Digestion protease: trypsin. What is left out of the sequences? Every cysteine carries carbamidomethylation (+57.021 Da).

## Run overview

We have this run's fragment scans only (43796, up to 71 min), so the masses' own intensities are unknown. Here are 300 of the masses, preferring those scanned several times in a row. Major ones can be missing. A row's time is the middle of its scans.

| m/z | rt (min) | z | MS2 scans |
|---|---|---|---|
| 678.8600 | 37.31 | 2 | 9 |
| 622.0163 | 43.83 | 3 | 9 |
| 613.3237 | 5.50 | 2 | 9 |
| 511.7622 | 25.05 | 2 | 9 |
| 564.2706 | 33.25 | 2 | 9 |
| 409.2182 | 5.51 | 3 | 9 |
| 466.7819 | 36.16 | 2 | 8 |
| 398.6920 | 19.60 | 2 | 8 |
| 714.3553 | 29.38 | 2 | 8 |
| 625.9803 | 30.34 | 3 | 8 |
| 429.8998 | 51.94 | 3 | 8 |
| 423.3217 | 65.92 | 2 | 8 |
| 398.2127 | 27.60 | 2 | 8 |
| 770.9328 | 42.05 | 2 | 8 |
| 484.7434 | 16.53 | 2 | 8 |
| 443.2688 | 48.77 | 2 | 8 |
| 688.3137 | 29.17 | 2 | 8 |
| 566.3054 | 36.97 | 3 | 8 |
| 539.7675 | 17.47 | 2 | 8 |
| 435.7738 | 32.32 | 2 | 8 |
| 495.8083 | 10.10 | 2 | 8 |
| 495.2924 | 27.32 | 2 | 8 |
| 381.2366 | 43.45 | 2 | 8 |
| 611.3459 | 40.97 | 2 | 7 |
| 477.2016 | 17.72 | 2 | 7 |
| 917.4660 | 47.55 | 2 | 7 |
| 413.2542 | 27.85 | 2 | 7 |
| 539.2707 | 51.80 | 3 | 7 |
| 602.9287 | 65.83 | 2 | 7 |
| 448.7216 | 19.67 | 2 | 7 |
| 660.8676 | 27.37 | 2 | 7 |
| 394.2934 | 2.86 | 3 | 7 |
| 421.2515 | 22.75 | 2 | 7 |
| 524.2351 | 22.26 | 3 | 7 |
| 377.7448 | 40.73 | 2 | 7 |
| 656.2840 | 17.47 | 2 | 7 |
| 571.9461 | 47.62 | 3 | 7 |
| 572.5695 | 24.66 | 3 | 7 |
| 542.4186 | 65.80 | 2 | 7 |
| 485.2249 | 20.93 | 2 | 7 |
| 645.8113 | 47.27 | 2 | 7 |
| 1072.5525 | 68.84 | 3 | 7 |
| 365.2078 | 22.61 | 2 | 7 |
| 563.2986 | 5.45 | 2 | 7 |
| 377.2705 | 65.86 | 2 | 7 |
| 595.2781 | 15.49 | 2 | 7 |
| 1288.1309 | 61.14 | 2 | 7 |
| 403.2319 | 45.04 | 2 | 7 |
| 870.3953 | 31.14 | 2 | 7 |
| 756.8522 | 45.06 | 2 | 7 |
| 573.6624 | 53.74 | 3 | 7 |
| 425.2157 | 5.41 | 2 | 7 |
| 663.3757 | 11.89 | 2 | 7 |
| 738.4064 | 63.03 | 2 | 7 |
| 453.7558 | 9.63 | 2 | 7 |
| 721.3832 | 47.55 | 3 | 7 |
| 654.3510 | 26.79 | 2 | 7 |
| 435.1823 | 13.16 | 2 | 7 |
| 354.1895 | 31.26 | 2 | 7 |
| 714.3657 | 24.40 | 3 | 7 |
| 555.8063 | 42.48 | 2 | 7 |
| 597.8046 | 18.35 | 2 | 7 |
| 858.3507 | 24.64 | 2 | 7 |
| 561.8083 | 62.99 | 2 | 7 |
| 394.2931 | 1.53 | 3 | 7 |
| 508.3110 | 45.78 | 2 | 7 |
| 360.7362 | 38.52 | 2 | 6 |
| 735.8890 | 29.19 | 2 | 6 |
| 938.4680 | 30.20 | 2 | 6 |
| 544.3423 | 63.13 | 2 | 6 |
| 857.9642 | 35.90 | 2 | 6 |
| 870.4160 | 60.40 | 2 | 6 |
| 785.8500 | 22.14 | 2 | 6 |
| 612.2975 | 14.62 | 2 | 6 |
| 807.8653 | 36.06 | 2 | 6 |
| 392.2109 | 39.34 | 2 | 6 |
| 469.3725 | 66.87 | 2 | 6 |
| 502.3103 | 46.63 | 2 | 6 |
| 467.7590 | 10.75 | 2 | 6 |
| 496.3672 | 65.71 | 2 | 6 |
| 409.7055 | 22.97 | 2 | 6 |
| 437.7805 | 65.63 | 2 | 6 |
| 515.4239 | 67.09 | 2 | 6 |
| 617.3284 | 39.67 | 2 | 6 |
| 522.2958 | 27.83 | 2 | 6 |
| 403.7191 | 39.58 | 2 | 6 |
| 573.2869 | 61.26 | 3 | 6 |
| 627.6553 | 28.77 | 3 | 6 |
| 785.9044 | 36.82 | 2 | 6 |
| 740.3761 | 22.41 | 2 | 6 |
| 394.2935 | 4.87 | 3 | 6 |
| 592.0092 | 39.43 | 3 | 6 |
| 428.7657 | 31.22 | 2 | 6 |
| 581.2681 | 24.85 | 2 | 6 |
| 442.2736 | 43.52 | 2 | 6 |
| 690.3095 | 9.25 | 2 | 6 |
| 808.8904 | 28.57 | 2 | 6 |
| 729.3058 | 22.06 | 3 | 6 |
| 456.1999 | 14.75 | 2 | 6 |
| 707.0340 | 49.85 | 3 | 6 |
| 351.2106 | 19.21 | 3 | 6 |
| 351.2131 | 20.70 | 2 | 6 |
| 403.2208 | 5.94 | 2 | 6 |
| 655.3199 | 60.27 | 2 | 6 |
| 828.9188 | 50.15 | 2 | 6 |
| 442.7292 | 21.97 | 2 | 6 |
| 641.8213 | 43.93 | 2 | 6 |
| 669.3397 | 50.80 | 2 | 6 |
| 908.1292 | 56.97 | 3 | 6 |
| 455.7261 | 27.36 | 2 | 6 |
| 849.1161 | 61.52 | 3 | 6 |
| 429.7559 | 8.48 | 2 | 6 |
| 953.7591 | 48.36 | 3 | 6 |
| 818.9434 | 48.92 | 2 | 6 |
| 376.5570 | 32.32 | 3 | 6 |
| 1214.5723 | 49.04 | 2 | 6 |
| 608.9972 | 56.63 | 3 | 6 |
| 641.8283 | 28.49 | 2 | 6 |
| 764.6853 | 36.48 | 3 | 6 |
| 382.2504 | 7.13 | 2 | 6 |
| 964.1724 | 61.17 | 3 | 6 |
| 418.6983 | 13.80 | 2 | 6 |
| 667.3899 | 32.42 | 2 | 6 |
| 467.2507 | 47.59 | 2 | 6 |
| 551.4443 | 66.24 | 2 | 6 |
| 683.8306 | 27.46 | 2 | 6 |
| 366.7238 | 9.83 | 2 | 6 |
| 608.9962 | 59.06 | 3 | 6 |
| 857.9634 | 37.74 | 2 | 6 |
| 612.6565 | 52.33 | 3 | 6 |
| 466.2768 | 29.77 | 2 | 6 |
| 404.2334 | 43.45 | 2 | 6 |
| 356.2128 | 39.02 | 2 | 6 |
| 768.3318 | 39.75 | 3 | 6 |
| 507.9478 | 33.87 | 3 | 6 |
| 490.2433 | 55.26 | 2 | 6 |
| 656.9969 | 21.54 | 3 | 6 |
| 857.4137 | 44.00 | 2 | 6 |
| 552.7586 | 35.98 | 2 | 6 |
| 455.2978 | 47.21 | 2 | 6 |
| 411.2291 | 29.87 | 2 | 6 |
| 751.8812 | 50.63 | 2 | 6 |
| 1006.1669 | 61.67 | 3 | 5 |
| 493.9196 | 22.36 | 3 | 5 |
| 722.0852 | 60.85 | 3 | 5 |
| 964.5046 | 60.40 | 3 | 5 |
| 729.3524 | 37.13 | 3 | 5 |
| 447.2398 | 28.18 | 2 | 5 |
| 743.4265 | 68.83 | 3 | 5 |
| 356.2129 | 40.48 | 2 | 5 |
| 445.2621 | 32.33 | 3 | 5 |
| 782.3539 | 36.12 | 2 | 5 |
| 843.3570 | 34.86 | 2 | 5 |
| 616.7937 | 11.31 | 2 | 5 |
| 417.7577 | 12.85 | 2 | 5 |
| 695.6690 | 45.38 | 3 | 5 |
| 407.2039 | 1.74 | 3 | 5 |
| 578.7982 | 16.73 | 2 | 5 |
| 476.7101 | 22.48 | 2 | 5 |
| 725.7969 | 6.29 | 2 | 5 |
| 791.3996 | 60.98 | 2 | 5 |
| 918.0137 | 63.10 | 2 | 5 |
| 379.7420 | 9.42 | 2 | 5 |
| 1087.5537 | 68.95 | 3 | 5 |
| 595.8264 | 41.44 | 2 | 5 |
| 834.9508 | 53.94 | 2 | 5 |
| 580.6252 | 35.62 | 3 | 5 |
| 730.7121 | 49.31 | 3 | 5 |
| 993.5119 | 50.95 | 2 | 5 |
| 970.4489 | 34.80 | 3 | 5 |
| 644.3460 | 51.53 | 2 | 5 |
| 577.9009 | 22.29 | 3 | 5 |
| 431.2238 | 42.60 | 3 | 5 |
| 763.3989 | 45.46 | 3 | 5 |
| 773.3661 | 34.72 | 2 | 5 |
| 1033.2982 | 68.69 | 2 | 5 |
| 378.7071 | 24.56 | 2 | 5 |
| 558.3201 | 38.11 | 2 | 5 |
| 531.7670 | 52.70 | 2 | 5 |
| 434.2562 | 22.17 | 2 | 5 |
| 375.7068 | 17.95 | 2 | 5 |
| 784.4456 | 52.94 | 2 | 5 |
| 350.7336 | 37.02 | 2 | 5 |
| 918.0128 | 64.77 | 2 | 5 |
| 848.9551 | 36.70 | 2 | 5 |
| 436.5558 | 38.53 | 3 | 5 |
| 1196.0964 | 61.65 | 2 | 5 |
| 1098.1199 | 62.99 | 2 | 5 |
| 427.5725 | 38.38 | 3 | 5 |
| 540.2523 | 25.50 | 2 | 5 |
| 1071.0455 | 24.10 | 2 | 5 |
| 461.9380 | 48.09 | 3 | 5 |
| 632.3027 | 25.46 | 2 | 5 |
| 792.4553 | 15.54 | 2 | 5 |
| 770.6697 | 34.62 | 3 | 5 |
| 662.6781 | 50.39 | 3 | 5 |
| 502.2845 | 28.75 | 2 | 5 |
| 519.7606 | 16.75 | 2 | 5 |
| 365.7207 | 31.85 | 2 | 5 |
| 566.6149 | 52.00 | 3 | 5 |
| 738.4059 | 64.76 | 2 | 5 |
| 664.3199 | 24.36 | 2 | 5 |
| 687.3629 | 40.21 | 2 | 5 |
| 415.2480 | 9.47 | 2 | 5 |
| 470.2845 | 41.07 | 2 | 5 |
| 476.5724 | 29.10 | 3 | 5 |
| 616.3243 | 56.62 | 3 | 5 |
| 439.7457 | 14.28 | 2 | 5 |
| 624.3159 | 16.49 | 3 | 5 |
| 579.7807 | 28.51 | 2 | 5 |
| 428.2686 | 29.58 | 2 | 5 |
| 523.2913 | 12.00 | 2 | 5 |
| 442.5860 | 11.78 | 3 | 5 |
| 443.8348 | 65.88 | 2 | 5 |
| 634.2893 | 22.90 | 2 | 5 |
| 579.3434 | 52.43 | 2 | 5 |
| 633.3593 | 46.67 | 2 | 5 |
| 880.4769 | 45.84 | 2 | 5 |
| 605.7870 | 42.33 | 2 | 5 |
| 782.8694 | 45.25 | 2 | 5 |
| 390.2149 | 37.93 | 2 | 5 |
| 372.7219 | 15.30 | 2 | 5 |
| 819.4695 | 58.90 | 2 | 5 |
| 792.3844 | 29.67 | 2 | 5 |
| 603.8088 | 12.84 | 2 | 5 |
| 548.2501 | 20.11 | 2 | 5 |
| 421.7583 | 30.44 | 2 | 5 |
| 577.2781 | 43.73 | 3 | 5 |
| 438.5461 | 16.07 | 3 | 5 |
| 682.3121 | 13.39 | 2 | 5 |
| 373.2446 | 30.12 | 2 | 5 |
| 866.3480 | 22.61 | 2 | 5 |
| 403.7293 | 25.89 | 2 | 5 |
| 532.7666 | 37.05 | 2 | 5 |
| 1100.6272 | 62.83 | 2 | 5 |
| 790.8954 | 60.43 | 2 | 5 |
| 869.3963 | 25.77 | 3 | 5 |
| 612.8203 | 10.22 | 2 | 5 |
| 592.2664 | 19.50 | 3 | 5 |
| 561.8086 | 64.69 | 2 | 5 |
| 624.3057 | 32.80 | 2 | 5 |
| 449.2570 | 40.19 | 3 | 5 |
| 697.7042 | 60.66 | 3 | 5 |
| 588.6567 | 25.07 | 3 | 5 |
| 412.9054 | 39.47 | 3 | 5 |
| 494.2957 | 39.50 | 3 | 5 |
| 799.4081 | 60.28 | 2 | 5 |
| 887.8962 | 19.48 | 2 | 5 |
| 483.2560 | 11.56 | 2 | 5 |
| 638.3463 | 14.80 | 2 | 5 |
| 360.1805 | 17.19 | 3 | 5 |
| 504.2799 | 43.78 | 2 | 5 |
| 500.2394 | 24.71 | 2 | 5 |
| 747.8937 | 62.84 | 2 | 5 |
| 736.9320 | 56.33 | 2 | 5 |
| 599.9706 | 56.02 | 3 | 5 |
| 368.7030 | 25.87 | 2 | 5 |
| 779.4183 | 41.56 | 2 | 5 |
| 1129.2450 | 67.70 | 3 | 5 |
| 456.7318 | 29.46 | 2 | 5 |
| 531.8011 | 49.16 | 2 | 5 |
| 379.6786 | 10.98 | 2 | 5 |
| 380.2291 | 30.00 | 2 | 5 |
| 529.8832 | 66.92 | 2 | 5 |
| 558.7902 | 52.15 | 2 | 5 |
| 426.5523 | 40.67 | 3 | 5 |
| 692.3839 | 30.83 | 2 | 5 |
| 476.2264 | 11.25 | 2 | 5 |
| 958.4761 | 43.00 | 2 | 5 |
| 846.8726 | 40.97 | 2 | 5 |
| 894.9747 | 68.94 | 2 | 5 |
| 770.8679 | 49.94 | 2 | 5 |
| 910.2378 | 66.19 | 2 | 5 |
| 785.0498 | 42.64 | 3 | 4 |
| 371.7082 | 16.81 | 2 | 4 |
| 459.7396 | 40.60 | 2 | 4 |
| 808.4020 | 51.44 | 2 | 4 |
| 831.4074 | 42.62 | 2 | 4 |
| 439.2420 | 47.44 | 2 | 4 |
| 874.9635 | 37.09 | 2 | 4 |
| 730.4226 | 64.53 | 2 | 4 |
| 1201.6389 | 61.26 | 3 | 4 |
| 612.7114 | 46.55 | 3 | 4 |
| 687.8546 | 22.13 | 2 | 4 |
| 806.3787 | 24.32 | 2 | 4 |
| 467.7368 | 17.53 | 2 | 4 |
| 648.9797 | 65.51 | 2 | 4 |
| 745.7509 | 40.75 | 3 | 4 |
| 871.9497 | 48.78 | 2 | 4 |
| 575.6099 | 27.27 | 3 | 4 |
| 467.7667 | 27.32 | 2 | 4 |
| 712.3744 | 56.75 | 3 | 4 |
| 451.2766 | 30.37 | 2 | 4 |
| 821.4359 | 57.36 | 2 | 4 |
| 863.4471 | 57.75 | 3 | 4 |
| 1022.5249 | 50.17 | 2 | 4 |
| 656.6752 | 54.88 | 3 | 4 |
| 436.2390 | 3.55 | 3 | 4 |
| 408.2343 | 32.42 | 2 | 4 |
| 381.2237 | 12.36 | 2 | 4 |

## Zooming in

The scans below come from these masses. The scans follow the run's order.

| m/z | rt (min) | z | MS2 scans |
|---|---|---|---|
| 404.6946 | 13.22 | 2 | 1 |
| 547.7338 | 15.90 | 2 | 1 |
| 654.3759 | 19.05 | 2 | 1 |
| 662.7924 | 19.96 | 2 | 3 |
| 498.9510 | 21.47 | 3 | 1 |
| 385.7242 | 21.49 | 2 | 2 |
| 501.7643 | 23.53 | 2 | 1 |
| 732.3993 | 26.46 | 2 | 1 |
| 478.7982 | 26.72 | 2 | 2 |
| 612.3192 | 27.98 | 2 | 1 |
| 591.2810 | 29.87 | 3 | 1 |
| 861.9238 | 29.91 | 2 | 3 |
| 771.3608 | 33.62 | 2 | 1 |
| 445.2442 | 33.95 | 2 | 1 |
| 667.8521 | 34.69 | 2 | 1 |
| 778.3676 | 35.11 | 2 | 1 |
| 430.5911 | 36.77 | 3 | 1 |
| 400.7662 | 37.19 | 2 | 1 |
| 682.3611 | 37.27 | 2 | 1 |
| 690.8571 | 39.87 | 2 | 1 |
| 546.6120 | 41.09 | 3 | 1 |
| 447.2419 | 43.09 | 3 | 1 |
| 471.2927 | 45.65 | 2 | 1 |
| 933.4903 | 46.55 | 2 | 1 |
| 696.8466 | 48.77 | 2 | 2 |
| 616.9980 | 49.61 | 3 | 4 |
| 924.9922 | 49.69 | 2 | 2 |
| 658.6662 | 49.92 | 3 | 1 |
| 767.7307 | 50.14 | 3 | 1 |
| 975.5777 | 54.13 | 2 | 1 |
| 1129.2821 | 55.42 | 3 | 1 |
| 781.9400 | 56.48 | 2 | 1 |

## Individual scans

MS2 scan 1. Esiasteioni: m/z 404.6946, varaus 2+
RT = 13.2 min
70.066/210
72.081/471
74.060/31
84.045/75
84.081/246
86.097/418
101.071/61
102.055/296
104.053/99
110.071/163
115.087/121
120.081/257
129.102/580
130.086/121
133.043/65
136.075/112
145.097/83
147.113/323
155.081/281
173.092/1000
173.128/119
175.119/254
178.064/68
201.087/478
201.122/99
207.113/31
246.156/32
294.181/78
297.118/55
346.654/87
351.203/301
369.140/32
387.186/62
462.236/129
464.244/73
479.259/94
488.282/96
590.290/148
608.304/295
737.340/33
Proposed peptides:
1) AEEQGFK (0.99)
Fragment annotation:
a2+	173.092
y1-H2O+	129.102
b2+	201.087
y1+	147.113
y3+	351.203
E immonium	102.055
y5+	608.304
F immonium	120.081
K-NH3 immonium	84.081
y5-H2O+	590.290
y4-NH3+	462.236
y1-NH3+	130.086
y4+	479.259
y2+	294.181
E-H2O immonium	84.045
Q immonium	101.071
y6+	737.340

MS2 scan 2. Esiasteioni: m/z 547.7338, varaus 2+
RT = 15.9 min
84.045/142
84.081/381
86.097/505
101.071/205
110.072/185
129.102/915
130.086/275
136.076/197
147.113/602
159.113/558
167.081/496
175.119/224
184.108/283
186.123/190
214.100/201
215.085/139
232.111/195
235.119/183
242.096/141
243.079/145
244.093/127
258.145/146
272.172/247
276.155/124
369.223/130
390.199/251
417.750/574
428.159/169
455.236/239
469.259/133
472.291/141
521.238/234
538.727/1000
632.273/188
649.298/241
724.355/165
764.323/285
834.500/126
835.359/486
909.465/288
Proposed peptides:
1) QMADQMNEK (0.99)
Fragment annotation:
parent-H2O++	538.727
y1-H2O+	129.102
y1+	147.113
y7+	835.359
K-NH3 immonium	84.081
y6+	764.323
y1-NH3+	130.086
y3+	390.199
y5+	649.298
y4+	521.238
a1+	101.071
a2+	232.111
y5-NH3+	632.273
b4-H2O+	428.159
y2-H2O+	258.145
b2-NH3+	243.079
E-H2O immonium	84.045
b2-H2O+	242.096
DQ internal	244.093
y2+	276.155

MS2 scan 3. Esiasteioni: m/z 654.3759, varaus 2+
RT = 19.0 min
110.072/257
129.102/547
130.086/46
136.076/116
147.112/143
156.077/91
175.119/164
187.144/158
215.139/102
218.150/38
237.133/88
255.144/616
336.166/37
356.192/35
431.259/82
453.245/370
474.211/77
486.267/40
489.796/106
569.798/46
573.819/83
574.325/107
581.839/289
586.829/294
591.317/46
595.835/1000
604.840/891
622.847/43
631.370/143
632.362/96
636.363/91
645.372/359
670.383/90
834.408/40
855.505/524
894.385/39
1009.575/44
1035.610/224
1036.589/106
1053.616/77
Proposed peptides:
1) TIDRLAGKPTHV (0.99)
Fragment annotation:
b11++	595.835
y2+	255.144
b8+	855.505
y4+	453.245
parent-H2O++	645.372
b11-H2O++	586.829
H immonium	110.072
a2+	187.144
b10-NH3+	1036.589
y9++	489.796
b2+	215.139
b6+	670.383
y2-H2O+	237.133
b10+	1053.616
b4+	486.267
PTH internal	336.166
y3+	356.192

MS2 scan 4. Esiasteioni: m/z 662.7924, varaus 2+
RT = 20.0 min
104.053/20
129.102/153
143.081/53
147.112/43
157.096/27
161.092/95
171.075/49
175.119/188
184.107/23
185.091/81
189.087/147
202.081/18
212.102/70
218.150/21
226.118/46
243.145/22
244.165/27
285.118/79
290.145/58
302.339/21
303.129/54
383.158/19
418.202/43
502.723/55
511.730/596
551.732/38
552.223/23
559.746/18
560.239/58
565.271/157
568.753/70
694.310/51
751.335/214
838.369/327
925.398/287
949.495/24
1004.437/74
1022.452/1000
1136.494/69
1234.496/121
Proposed peptides:
1) TSNPSSGEFQDR (0.99)
Fragment annotation:
y9+	1022.452
y9++	511.730
y7+	838.369
y8+	925.398
y6+	751.335
y1+	175.119
y4+	565.271
b2+	189.087
a2+	161.092
PS internal	185.091
b3-H2O+	285.118
y9-H2O+	1004.437
y10++	568.753
NP internal	212.102
y10+	1136.494
y10-NH3++	560.239
y2+	290.145
y9-H2O++	502.723
b3+	303.129
y5+	694.310
b2-H2O+	171.075
y3+	418.202
PS-CO internal	157.096
NP-CO internal	184.107
b4-NH3+	383.158
y10-H2O++	559.746
SN internal	202.081

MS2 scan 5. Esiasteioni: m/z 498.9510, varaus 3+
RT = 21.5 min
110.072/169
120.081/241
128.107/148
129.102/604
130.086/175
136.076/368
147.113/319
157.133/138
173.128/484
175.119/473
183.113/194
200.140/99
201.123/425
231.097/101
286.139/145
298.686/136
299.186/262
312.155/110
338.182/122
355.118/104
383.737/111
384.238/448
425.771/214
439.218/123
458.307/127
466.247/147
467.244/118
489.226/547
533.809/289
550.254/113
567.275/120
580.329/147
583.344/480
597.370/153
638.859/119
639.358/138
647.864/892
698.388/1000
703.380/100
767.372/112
Proposed peptides:
1) VTEVTDRHVVIAR (0.99)
Fragment annotation:
y12++	698.388
y11++	647.864
a2+	173.128
y10++	583.344
y1+	175.119
b2+	201.123
y9++	533.809
y7++	425.771
b2-H2O+	183.113
H immonium	110.072
y11-H2O++ 13C	639.358
y4+	458.307
y11-H2O++	638.859
b3-H2O+	312.155
TE internal	231.097

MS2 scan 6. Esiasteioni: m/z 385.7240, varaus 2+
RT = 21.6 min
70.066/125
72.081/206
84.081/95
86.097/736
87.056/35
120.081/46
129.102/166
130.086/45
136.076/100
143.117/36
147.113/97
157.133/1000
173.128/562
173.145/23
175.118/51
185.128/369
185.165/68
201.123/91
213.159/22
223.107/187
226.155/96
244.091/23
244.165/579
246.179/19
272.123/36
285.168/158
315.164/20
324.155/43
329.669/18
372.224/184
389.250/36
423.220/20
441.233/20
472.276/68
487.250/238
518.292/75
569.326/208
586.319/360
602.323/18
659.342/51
Proposed peptides: no reliable match

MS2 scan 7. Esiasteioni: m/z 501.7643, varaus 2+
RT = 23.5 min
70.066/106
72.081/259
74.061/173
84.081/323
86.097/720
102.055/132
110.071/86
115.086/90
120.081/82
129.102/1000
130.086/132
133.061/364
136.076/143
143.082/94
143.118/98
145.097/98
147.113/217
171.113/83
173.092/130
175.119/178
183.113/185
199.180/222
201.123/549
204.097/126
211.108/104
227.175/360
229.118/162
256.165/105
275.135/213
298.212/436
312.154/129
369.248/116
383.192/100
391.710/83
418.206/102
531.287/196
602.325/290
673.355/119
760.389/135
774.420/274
Proposed peptides:
1) EVTAALNER (0.99)
Fragment annotation:
L/I immonium	86.097
a2+	201.123
y5+	602.325
y7+	774.420
V immonium	72.081
y4+	531.287
y1+	175.119
T immonium	74.061
b2+	229.118
a1+	102.055
b3-H2O+	312.154
y6+	673.355
AAL internal	256.165
b2-H2O+	211.108
y3+	418.206
b4-H2O+	383.192

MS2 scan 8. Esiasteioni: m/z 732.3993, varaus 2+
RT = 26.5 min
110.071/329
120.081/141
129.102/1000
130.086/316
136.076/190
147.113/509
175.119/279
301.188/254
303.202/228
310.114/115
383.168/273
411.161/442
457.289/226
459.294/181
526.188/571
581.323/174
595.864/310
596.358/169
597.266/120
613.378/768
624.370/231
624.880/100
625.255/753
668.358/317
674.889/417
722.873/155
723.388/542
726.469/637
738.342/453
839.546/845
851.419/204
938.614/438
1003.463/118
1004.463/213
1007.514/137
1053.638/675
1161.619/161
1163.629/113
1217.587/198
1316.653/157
Proposed peptides:
1) DTGHDVIIGVRPGK (0.99)
Fragment annotation:
y1-H2O+	129.102
y8+	839.546
y6+	613.378
b6+	625.255
y10+	1053.638
y7+	726.469
b5+	526.188
parent-H2O++	723.388
y1+	147.113
b7+	738.342
b4+	411.161
y9+	938.614
y13++	674.889
H immonium	110.071
y1-NH3+	130.086
a4+	383.168
y3+	301.188
y12++	624.370
y4+	457.289
b8+	851.419
y6-NH3+	596.358
b10+	1007.514
a6+	597.266
GHD internal	310.114
b11+	1163.629

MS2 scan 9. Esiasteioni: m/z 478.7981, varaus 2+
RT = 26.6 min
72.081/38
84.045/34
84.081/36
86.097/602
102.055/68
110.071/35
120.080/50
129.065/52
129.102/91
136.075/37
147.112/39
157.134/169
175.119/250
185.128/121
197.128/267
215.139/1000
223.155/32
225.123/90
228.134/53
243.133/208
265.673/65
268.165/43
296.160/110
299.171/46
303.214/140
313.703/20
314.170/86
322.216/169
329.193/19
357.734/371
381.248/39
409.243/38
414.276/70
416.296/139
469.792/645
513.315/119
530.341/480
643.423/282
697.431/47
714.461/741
Proposed peptides:
1) EIALNIKR (0.99)
Fragment annotation:
a2+	215.139
y6+	714.461
parent-H2O++	469.792
L/I immonium	86.097
y4+	530.341
y6++	357.734
y5+	643.423
y1+	175.119
b2+	243.133
IA-CO internal	157.134
y5++	322.216
y2+	303.214
y3+	416.296
IA internal	185.128
y4-NH3+	513.315
b3-H2O+	296.160
b2-H2O+	225.123
b3+	314.170
y7++	414.276
a1+	102.055
y4++	265.673
LN internal	228.134
y6-NH3+	697.431
ALN internal	299.171
b4-H2O+	409.243
K-NH3 immonium	84.081
E-H2O immonium	84.045
y5-NH3++	313.703

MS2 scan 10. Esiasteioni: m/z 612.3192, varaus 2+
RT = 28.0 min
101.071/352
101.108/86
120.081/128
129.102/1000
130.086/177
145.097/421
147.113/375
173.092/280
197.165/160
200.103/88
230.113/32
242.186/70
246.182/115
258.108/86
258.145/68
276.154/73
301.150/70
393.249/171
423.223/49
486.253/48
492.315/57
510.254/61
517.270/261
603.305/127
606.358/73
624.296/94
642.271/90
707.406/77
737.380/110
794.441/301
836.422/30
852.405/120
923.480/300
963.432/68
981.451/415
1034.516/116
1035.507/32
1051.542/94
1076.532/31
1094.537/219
Proposed peptides:
1) TAQESTNVFVK (0.99)
Fragment annotation:
y1-H2O+	129.102
a2+	145.097
y1+	147.113
Q immonium	101.071
y7+	794.441
y8+	923.480
b2+	173.092
y9-H2O++	517.270
y1-NH3+	130.086
y3+	393.249
F immonium	120.081
parent-H2O++	603.305
y9-NH3+	1034.516
y2+	246.182
y9+	1051.542
AQ internal	200.103
QE internal	258.108
K immonium	101.108
y6+	707.406
y5+	606.358
b3+	301.150
y4+	492.315
QE-CO internal	230.113

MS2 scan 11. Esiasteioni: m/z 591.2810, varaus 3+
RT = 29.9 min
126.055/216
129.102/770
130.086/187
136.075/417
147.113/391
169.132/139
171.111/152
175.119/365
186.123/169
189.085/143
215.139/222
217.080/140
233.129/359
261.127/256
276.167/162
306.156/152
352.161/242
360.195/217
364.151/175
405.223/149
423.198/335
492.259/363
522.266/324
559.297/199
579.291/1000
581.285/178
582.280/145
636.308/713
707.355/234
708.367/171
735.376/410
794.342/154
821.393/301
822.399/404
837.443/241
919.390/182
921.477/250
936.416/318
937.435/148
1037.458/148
Proposed peptides:
1) DVHAVNVTDNQSSVMR (0.90)
Fragment annotation:
y5+	579.291
b6+	636.308
b7+	735.376
y1+	175.119
y4+	492.259
b4+	423.198
b5+	522.266
y8+	936.416
y7+	821.393
b3+	352.161
y6+	707.355
y8-NH3+	919.390
AV internal	171.111
y2+	306.156
y3+	405.223
y9+	1037.458
TD-CO internal	189.085
TD internal	217.080

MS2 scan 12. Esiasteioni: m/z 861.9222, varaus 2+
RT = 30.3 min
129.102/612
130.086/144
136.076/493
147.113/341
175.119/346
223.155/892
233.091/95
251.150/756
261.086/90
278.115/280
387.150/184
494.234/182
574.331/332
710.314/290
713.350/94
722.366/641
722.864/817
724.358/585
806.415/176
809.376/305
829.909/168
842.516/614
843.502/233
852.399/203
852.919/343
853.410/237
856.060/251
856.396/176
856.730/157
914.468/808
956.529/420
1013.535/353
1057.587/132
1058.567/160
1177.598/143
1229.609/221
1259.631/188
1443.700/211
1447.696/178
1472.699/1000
Proposed peptides: no confident match

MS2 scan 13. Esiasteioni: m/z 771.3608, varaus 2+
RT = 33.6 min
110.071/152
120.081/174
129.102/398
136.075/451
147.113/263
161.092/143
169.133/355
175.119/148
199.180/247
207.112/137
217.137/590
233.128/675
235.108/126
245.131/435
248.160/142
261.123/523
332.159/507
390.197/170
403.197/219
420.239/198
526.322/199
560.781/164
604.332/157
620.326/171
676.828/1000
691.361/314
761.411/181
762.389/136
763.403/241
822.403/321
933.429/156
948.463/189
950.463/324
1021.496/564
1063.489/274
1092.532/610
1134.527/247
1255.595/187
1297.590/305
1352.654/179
Proposed peptides:
1) IMYEGADASTLNEK (0.99)
Fragment annotation:
a2+	217.137
Y immonium	136.075
b2+	245.131
y1-H2O+	129.102
y6+	691.361
y12+	1297.590
y1+	147.113
y11+	1134.527
y9+	948.463
y3+	390.197
y5+	604.332
Apparently also in the isolation window: STPYAAQMAAETATK, charge 2, m/z 770.87; its peaks: y2+ 248.160, y6+ 620.326, y8+ 822.403, y9+ 950.463, y10+ 1021.496, y11+ 1092.532, y12+ 1255.595, y13+ 1352.654

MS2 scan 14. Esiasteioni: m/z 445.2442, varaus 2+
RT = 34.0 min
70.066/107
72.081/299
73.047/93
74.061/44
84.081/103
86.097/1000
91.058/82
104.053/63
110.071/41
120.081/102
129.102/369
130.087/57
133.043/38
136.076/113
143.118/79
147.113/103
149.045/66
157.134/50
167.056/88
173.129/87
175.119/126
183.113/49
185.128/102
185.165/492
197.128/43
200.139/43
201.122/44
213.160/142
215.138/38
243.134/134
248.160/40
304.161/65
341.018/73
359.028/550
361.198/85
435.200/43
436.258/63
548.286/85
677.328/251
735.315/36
Proposed peptides:
1) LVEIMER (0.80)
Fragment annotation:
L/I immonium	86.097
a2+	185.165
V immonium	72.081
y5+	677.328
b2+	213.160
EI internal	243.134
y1+	175.119
y4+	548.286
y2+	304.161
M immonium	104.053
y3+	435.200
EI-CO internal	215.138

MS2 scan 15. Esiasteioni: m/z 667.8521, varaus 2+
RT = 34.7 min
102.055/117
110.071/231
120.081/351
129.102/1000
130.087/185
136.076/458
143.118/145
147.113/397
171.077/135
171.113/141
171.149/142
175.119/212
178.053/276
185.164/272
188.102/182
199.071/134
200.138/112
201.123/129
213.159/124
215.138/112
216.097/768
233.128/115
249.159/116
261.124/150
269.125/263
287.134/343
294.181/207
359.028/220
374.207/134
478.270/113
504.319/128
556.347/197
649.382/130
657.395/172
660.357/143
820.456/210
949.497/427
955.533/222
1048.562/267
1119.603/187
Proposed peptides:
1) NTAVEYTGPLAAK (0.99)
Fragment annotation:
y1-H2O+	129.102
b2+	216.097
Y immonium	136.076
y9+	949.497
y1+	147.113
b3+	287.134
y10+	1048.562
b3-H2O+	269.125
y8+	820.456
y6+	556.347
y11+	1119.603
y1-NH3+	130.087
a2+	188.102
y7+	657.395
AV-CO internal	143.118
AV internal	171.113
b2-NH3+	199.071
y2-NH3+	201.123
E immonium	102.055
y2-H2O+	200.138

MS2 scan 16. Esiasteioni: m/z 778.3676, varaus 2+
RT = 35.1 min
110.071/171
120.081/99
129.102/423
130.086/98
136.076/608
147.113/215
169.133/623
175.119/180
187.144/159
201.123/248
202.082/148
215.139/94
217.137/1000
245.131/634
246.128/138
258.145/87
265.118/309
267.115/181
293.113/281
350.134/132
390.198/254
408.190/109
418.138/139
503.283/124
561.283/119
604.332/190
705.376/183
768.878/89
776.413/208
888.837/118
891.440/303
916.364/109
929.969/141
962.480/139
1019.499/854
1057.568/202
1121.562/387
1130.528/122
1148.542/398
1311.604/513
Proposed peptides: unknown

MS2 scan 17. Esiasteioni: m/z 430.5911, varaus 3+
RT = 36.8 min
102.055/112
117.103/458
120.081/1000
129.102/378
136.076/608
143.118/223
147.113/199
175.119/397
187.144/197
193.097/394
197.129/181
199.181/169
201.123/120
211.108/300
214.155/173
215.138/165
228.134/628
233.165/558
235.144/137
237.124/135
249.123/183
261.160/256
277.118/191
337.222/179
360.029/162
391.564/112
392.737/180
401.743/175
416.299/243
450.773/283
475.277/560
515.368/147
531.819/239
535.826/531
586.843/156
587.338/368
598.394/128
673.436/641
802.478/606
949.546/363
Proposed peptides:
1) VQIFEGTVLKR (0.99)
Fragment annotation:
F immonium	120.081
y6+	673.436
b2+	228.134
y7+	802.478
y8++	475.277
IF-CO internal	233.165
y1+	175.119
y10-NH3++	587.338
y8+	949.546
b2-NH3+	211.108
IF internal	261.160
y3+	416.299
y9++	531.819
FE internal	277.118
FE-CO internal	249.123
y7-H2O++	392.737
y6++	337.222
y7++	401.743
y10-H2O++	586.843
y4+	515.368
TV internal	201.123
E immonium	102.055

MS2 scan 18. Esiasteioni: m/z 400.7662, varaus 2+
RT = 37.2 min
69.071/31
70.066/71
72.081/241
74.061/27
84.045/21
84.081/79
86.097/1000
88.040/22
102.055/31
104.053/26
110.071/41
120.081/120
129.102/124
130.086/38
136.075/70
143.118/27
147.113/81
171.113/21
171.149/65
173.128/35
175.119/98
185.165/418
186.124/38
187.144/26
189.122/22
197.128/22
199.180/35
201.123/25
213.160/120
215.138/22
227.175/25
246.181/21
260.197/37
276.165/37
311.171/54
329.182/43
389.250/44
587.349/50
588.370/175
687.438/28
Proposed peptides:
1) IVGLSAIK (0.90)
Fragment annotation:
L/I immonium	86.097
a2+	185.165
V immonium	72.081
y6+	588.370
y1-H2O+	129.102
b2+	213.160
y1+	147.113
K-NH3 immonium	84.081
GLSA internal	329.182
y1-NH3+	130.086
y2+	260.197
y7+	687.438
GL-CO internal	143.118
y4-NH3++	201.123
GL internal	171.113

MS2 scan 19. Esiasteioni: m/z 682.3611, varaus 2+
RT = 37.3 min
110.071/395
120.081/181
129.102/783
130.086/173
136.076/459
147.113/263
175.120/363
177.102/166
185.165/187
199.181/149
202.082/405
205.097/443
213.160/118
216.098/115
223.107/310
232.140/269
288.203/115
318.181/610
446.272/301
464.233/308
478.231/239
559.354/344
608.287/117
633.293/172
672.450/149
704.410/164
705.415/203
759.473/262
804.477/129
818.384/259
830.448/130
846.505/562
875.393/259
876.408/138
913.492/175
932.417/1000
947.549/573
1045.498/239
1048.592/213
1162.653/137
Proposed peptides:
1) SNNTTSSIITIGR (0.99)
Fragment annotation:
y9+	947.549
y8+	846.505
b2+	202.082
y1+	175.120
y5+	559.354
y4+	446.272
y2+	232.140
y7+	759.473
y10+	1048.592
y6+	672.450
y11+	1162.653

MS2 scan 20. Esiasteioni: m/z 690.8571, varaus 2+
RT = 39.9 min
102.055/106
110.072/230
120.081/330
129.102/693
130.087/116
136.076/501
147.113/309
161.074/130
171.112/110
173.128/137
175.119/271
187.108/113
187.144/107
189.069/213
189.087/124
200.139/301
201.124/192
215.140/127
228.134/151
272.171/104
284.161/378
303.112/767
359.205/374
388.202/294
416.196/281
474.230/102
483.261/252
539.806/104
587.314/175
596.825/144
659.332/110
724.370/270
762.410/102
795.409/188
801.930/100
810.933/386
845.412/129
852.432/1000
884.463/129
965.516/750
Proposed peptides:
1) GMNILGAHIDSPR (0.99)
Fragment annotation:
y8+	852.432
b3+	303.112
y9+	965.516
y3+	359.205
NI-CO internal	200.139
a4+	388.202
b4+	416.196
y1+	175.119
y6+	724.370
y9++	483.261
H immonium	110.072
b2+	189.069
y7+	795.409
y5+	587.314
NI internal	228.134
y11++	596.825
a2+	161.074
LG internal	171.112
y10++	539.806
y2+	272.171
y4+	474.230

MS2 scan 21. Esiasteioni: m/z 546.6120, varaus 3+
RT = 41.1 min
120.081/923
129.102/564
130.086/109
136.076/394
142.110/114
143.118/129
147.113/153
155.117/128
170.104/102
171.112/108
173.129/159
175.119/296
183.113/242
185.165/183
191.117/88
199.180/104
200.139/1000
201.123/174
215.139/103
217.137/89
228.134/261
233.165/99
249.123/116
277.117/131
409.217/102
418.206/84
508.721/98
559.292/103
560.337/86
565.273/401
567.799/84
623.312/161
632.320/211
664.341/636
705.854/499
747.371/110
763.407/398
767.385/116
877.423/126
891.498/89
Proposed peptides:
1) NLFEENKVVFNER (0.99)
Fragment annotation:
a2+	200.139
F immonium	120.081
y5+	664.341
y11++	705.854
y4+	565.273
y6+	763.407
y1+	175.119
b2+	228.134
y10++	632.320
y10-H2O++	623.312
FE internal	277.117
FE-CO internal	249.123
y7+	891.498
y3+	418.206
y9++	567.799

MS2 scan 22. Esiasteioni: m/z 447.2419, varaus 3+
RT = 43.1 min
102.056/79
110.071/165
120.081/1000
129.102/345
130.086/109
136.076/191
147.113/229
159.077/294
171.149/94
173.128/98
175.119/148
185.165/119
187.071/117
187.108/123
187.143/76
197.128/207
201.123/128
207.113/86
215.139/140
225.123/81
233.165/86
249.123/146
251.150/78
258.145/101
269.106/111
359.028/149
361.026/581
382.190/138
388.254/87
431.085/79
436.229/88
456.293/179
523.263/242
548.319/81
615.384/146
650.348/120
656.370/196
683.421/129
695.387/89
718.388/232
Proposed peptides:
1) DAIMHLPQLGNK picked at isotope +3 (0.70)
Fragment annotation:
y1-H2O+	129.102
a2+	159.077
y1+	147.113
y6+	656.370
H immonium	110.071
b2+	187.071
y1-NH3+	130.086

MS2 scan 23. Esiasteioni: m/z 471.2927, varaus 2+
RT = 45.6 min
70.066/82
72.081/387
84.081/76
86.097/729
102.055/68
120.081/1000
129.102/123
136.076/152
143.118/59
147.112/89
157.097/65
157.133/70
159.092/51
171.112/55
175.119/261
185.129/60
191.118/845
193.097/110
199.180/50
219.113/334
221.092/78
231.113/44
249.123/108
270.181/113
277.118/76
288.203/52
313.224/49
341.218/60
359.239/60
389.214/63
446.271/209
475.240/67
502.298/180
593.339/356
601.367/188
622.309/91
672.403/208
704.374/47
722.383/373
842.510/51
Proposed peptides:
1) VGLAVLVDR (0.99)
Fragment annotation:
L/I immonium	86.097
V immonium	72.081
y1+	175.119
y6+	672.403
y5+	601.367
y4+	502.298
a2+	129.102
b3+	270.181
b2+	157.097
y3+	389.214
b4+	341.218
y8+	842.510
a4+	313.224

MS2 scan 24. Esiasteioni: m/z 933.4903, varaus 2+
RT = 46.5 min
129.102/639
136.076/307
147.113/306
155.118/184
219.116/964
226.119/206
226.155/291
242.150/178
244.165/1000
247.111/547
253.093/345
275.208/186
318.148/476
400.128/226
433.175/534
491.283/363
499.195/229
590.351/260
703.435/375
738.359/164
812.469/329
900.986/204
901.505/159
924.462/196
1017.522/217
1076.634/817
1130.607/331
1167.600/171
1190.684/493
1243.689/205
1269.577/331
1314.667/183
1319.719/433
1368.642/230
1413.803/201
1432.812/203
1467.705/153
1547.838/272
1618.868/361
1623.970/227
Proposed peptides:
1) M[Oxidation]VADLENPYILVTDKK picked at isotope +1 (0.99)
Fragment annotation:
a2+	219.116
y9+	1076.634
y1-H2O+	129.102
b2+	247.111
b4+	433.175
y10+	1190.684
b3+	318.148
y11+	1319.719
y6+	703.435
y4+	491.283
y14+	1618.868
Y immonium	136.076
y1+	147.113
y13+	1547.838
y5+	590.351
parent-CH4SO++	900.986
y12+	1432.812
y2+	275.208

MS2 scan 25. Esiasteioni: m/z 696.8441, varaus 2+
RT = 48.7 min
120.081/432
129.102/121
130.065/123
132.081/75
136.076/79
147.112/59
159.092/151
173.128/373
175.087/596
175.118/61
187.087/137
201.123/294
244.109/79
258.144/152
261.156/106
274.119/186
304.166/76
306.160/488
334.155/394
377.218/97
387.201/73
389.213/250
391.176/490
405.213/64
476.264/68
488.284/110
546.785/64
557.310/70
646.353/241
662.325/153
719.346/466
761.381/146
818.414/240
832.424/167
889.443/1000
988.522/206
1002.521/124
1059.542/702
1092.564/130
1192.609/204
Proposed peptides:
1) FWGLGADGTVGANK (0.90)
Fragment annotation:
y10+	889.443
y12+	1059.542
b3+	391.176
a2+	306.160
F immonium	120.081
b2+	334.155
y4+	389.213
y7+	646.353
y9+	832.424
W immonium	159.092
y8+	761.381
y11+	1002.521
y1-H2O+	129.102
y5+	488.284
y2+	261.156
WG internal	244.109
y1+	147.112
Apparently also in the isolation window: TVGFVAVGPEGGFR, charge 2, m/z 696.86; its peaks: y1+ 175.118, b2+ 201.123, b3+ 258.144, b4+ 405.213, y6+ 662.325, y7+ 719.346, y8+ 818.414, y10+ 988.522, y12+ 1192.609

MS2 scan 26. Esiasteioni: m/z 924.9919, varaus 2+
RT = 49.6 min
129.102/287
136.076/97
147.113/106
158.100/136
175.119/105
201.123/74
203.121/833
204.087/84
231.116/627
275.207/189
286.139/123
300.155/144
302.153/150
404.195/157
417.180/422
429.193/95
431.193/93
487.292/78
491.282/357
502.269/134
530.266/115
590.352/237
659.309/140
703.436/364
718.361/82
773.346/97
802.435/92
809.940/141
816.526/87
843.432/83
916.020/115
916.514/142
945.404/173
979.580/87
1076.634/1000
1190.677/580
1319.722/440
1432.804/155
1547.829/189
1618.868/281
Proposed peptides:
1) MVADLENPYILVTDKK (0.99)
Fragment annotation:
y9+	1076.634
a2+	203.121
b2+	231.116
y10+	1190.677
y11+	1319.722
b4+	417.180
y6+	703.436
y4+	491.282
y1-H2O+	129.102
y14+	1618.868
y5+	590.352
y2+	275.207
y13+	1547.829
y12+	1432.804
b3+	302.153
ADL internal	300.155
y14++	809.940
b6+	659.309
a5+	502.269
VAD internal	286.139
b5+	530.266
y1+	147.113
Y immonium	136.076
b7+	773.346
y7+	816.526
y8+	979.580
b15-NH3++	843.432
PYIL internal	487.292
VT internal	201.123

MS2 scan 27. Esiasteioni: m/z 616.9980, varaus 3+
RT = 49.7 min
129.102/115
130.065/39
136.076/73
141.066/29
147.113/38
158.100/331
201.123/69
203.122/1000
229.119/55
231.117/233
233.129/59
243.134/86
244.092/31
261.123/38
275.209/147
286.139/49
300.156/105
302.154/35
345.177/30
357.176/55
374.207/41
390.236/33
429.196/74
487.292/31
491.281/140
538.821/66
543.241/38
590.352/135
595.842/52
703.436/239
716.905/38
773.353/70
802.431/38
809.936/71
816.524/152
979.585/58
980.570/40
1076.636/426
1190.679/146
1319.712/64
Same neutral mass as scan 26, at another charge and at about the same time. Shared peaks include scan 26's y5+, y6+, y7+, y8+, y9+, y10+, y11+ and y14++.
Proposed peptides:
1) MVADLENPYILVTDKK (0.99)
Fragment annotation:
a2+	203.122
y9+	1076.636
y6+	703.436
b2+	231.117
y7+	816.524
y2+	275.209
y10+	1190.679
y4+	491.281
y5+	590.352
y1-H2O+	129.102
ADL internal	300.156
LE internal	243.134
ADLE internal	429.196
Y immonium	136.076
y14++	809.936
b7+	773.353
VT internal	201.123
y9++	538.821
y11+	1319.712
PY-CO internal	233.129
y8+	979.585
DL internal	229.119
LEN internal	357.176
y10++	595.842
VAD internal	286.139
PYI internal	374.207
y12++	716.905
PY internal	261.123
y1+	147.113
b3+	302.154
y3+	390.236
PYIL internal	487.292
EN internal	244.092
TDK internal	345.177

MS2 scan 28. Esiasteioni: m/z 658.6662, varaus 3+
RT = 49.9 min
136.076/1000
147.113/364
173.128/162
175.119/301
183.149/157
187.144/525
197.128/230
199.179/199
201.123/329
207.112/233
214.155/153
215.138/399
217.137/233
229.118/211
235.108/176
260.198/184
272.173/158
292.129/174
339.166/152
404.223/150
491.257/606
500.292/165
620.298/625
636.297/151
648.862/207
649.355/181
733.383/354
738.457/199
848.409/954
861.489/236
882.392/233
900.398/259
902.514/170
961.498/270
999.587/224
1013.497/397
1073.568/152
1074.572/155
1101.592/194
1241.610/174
Proposed peptides:
1) SKGEYAYTLIDLESAASR (0.99)
Fragment annotation:
Y immonium	136.076
y8+	848.409
y6+	620.298
y5+	491.257
TL-CO internal	187.144
TL internal	215.138
b9+	1013.497
y7+	733.383
ID-CO internal	201.123
y1+	175.119
y9+	961.498
b8+	900.398
YA-CO internal	207.112
b8-H2O+	882.392
TL-H2O internal	197.128
ID internal	229.118
YA internal	235.108
b11+	1241.610
y10+	1074.572
b6+	636.297
y4+	404.223

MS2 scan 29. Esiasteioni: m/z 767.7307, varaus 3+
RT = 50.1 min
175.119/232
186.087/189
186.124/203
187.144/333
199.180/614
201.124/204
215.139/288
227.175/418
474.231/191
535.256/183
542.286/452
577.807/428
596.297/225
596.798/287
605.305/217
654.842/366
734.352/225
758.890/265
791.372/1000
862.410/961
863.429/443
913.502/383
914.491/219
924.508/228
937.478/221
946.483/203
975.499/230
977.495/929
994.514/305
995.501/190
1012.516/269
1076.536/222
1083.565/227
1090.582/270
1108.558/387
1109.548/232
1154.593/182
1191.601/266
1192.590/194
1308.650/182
Proposed peptides:
1) NAILRDPTMAAATLAGAQADAMK (0.90)
Fragment annotation:
y8+	791.372
y9+	862.410
IL-CO internal	199.180
b10++	542.286
b11++	577.807
IL internal	227.175
b13-H2O++	654.842
TL-CO internal	187.144
b9-H2O+	994.514
TL internal	215.139
b9+	1012.516
y10+	975.499
b10+	1083.565
y7+	734.352
y11+	1076.536
b9-NH3+	995.501
b2+	186.087
y5+	535.256
b11+	1154.593

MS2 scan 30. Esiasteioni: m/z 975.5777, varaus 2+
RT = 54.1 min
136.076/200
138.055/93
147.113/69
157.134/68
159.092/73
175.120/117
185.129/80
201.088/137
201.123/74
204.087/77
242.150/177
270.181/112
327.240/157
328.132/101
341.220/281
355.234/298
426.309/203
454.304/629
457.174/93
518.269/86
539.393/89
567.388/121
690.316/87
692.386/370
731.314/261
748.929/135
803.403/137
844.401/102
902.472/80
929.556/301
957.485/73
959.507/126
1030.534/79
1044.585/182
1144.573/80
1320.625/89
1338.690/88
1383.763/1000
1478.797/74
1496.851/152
Proposed peptides:
1) AIGLVIPELN[Deamidated]GKLIGSAQR (0.99)
Fragment annotation:
y13+	1383.763
b5+	454.304
y13++	692.386
y9+	929.556
b4+	355.234
a5+	426.309
y10+	1044.585
b3+	242.150
a4+	327.240
y14+	1496.851
y14++	748.929
b6+	567.388
y1+	175.120
GLV internal	270.181
a6+	539.393
y5+	518.269
b2+	185.129
a2+	157.134

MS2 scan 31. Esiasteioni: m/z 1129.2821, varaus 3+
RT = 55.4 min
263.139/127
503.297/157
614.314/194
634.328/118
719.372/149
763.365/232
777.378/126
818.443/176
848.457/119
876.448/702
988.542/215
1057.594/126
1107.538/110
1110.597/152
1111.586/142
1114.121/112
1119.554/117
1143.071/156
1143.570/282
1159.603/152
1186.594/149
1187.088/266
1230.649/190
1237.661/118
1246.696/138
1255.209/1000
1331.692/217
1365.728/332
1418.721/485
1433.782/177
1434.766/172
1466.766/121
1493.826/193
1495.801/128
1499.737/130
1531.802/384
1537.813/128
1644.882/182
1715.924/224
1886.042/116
Proposed peptides:
1) VYAGKDEIPSVLGGLGIAILSTNQGIVTDKEAR picked at isotope +1 (0.99)
Fragment annotation:
y25++	1255.209
b8+	876.448
y13+	1418.721
y14+	1531.802
b7+	763.365
y16+	1715.924
y12+	1331.692
y9+	988.542
y11+	1230.649
y15+	1644.882
y28++	1433.782
y7+	818.443
y4+	503.297
b11+	1159.603
y6+	719.372
y25-NH3++	1246.696
b2+	263.139
a8+	848.457
b6+	634.328
y18+	1886.042

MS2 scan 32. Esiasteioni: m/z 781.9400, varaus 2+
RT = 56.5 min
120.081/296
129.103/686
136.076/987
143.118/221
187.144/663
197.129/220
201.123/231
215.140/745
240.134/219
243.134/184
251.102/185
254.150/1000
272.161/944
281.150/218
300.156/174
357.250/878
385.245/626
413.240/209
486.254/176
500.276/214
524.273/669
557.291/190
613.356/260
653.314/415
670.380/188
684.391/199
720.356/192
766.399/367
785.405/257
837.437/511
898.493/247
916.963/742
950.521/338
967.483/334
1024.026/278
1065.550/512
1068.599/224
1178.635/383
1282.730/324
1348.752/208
Proposed peptides:
1) LTGLLDLALEKDYV (0.99)
Fragment annotation:
b3-H2O+	254.150
Y immonium	136.076
b3+	272.161
a4+	357.250
b2+	215.140
y4+	524.273
a2+	187.144
b4+	385.245
y9+	1065.550
y7+	837.437
y5+	653.314
y10+	1178.635
y6+	766.399
y8+	950.521
b12+	1282.730
b6+	613.356
b2-H2O+	197.129
y2+	281.150
LDLA internal	413.240
y12+	1348.752
LE internal	243.134
LEKD internal	486.254
DLA internal	300.156

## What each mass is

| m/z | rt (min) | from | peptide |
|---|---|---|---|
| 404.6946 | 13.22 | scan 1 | AEEQGFK |
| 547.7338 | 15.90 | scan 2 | QMADQMNEK |
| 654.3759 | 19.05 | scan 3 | TIDRLAGKPTHV |
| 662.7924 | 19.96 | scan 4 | TSNPSSGEFQDR |
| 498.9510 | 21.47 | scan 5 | VTEVTDRHVVIAR |
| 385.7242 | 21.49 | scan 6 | unassigned |
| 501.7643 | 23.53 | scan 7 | EVTAALNER |
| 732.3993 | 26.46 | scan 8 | DTGHDVIIGVRPGK |
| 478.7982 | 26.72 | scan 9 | EIALNIKR |
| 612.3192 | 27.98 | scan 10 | TAQESTNVFVK |
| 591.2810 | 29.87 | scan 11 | DVHAVNVTDNQSSVMR |
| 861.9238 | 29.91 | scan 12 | unassigned |
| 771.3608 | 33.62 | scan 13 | IMYEGADASTLNEK |
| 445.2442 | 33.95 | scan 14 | LVEIMER (uncertain) |
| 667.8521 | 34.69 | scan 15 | NTAVEYTGPLAAK |
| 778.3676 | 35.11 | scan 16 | unassigned |
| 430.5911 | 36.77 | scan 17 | VQIFEGTVLKR |
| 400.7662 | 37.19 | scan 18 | IVGLSAIK |
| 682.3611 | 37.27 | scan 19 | SNNTTSSIITIGR |
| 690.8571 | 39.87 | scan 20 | GMNILGAHIDSPR |
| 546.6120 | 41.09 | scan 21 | NLFEENKVVFNER |
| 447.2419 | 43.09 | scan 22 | DAIMHLPQLGNK picked at isotope +3 (uncertain) |
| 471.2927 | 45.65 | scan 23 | VGLAVLVDR |
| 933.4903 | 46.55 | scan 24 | M[Oxidation]VADLENPYILVTDKK picked at isotope +1 |
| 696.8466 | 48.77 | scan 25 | FWGLGADGTVGANK |
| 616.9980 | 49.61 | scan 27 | MVADLENPYILVTDKK |
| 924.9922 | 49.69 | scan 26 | MVADLENPYILVTDKK |
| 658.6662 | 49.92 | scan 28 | SKGEYAYTLIDLESAASR |
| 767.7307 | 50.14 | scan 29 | NAILRDPTMAAATLAGAQADAMK |
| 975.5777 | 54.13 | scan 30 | AIGLVIPELN[Deamidated]GKLIGSAQR |
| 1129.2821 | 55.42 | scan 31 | VYAGKDEIPSVLGGLGIAILSTNQGIVTDKEAR picked at isotope +1 |
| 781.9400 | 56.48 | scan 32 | LTGLLDLALEKDYV |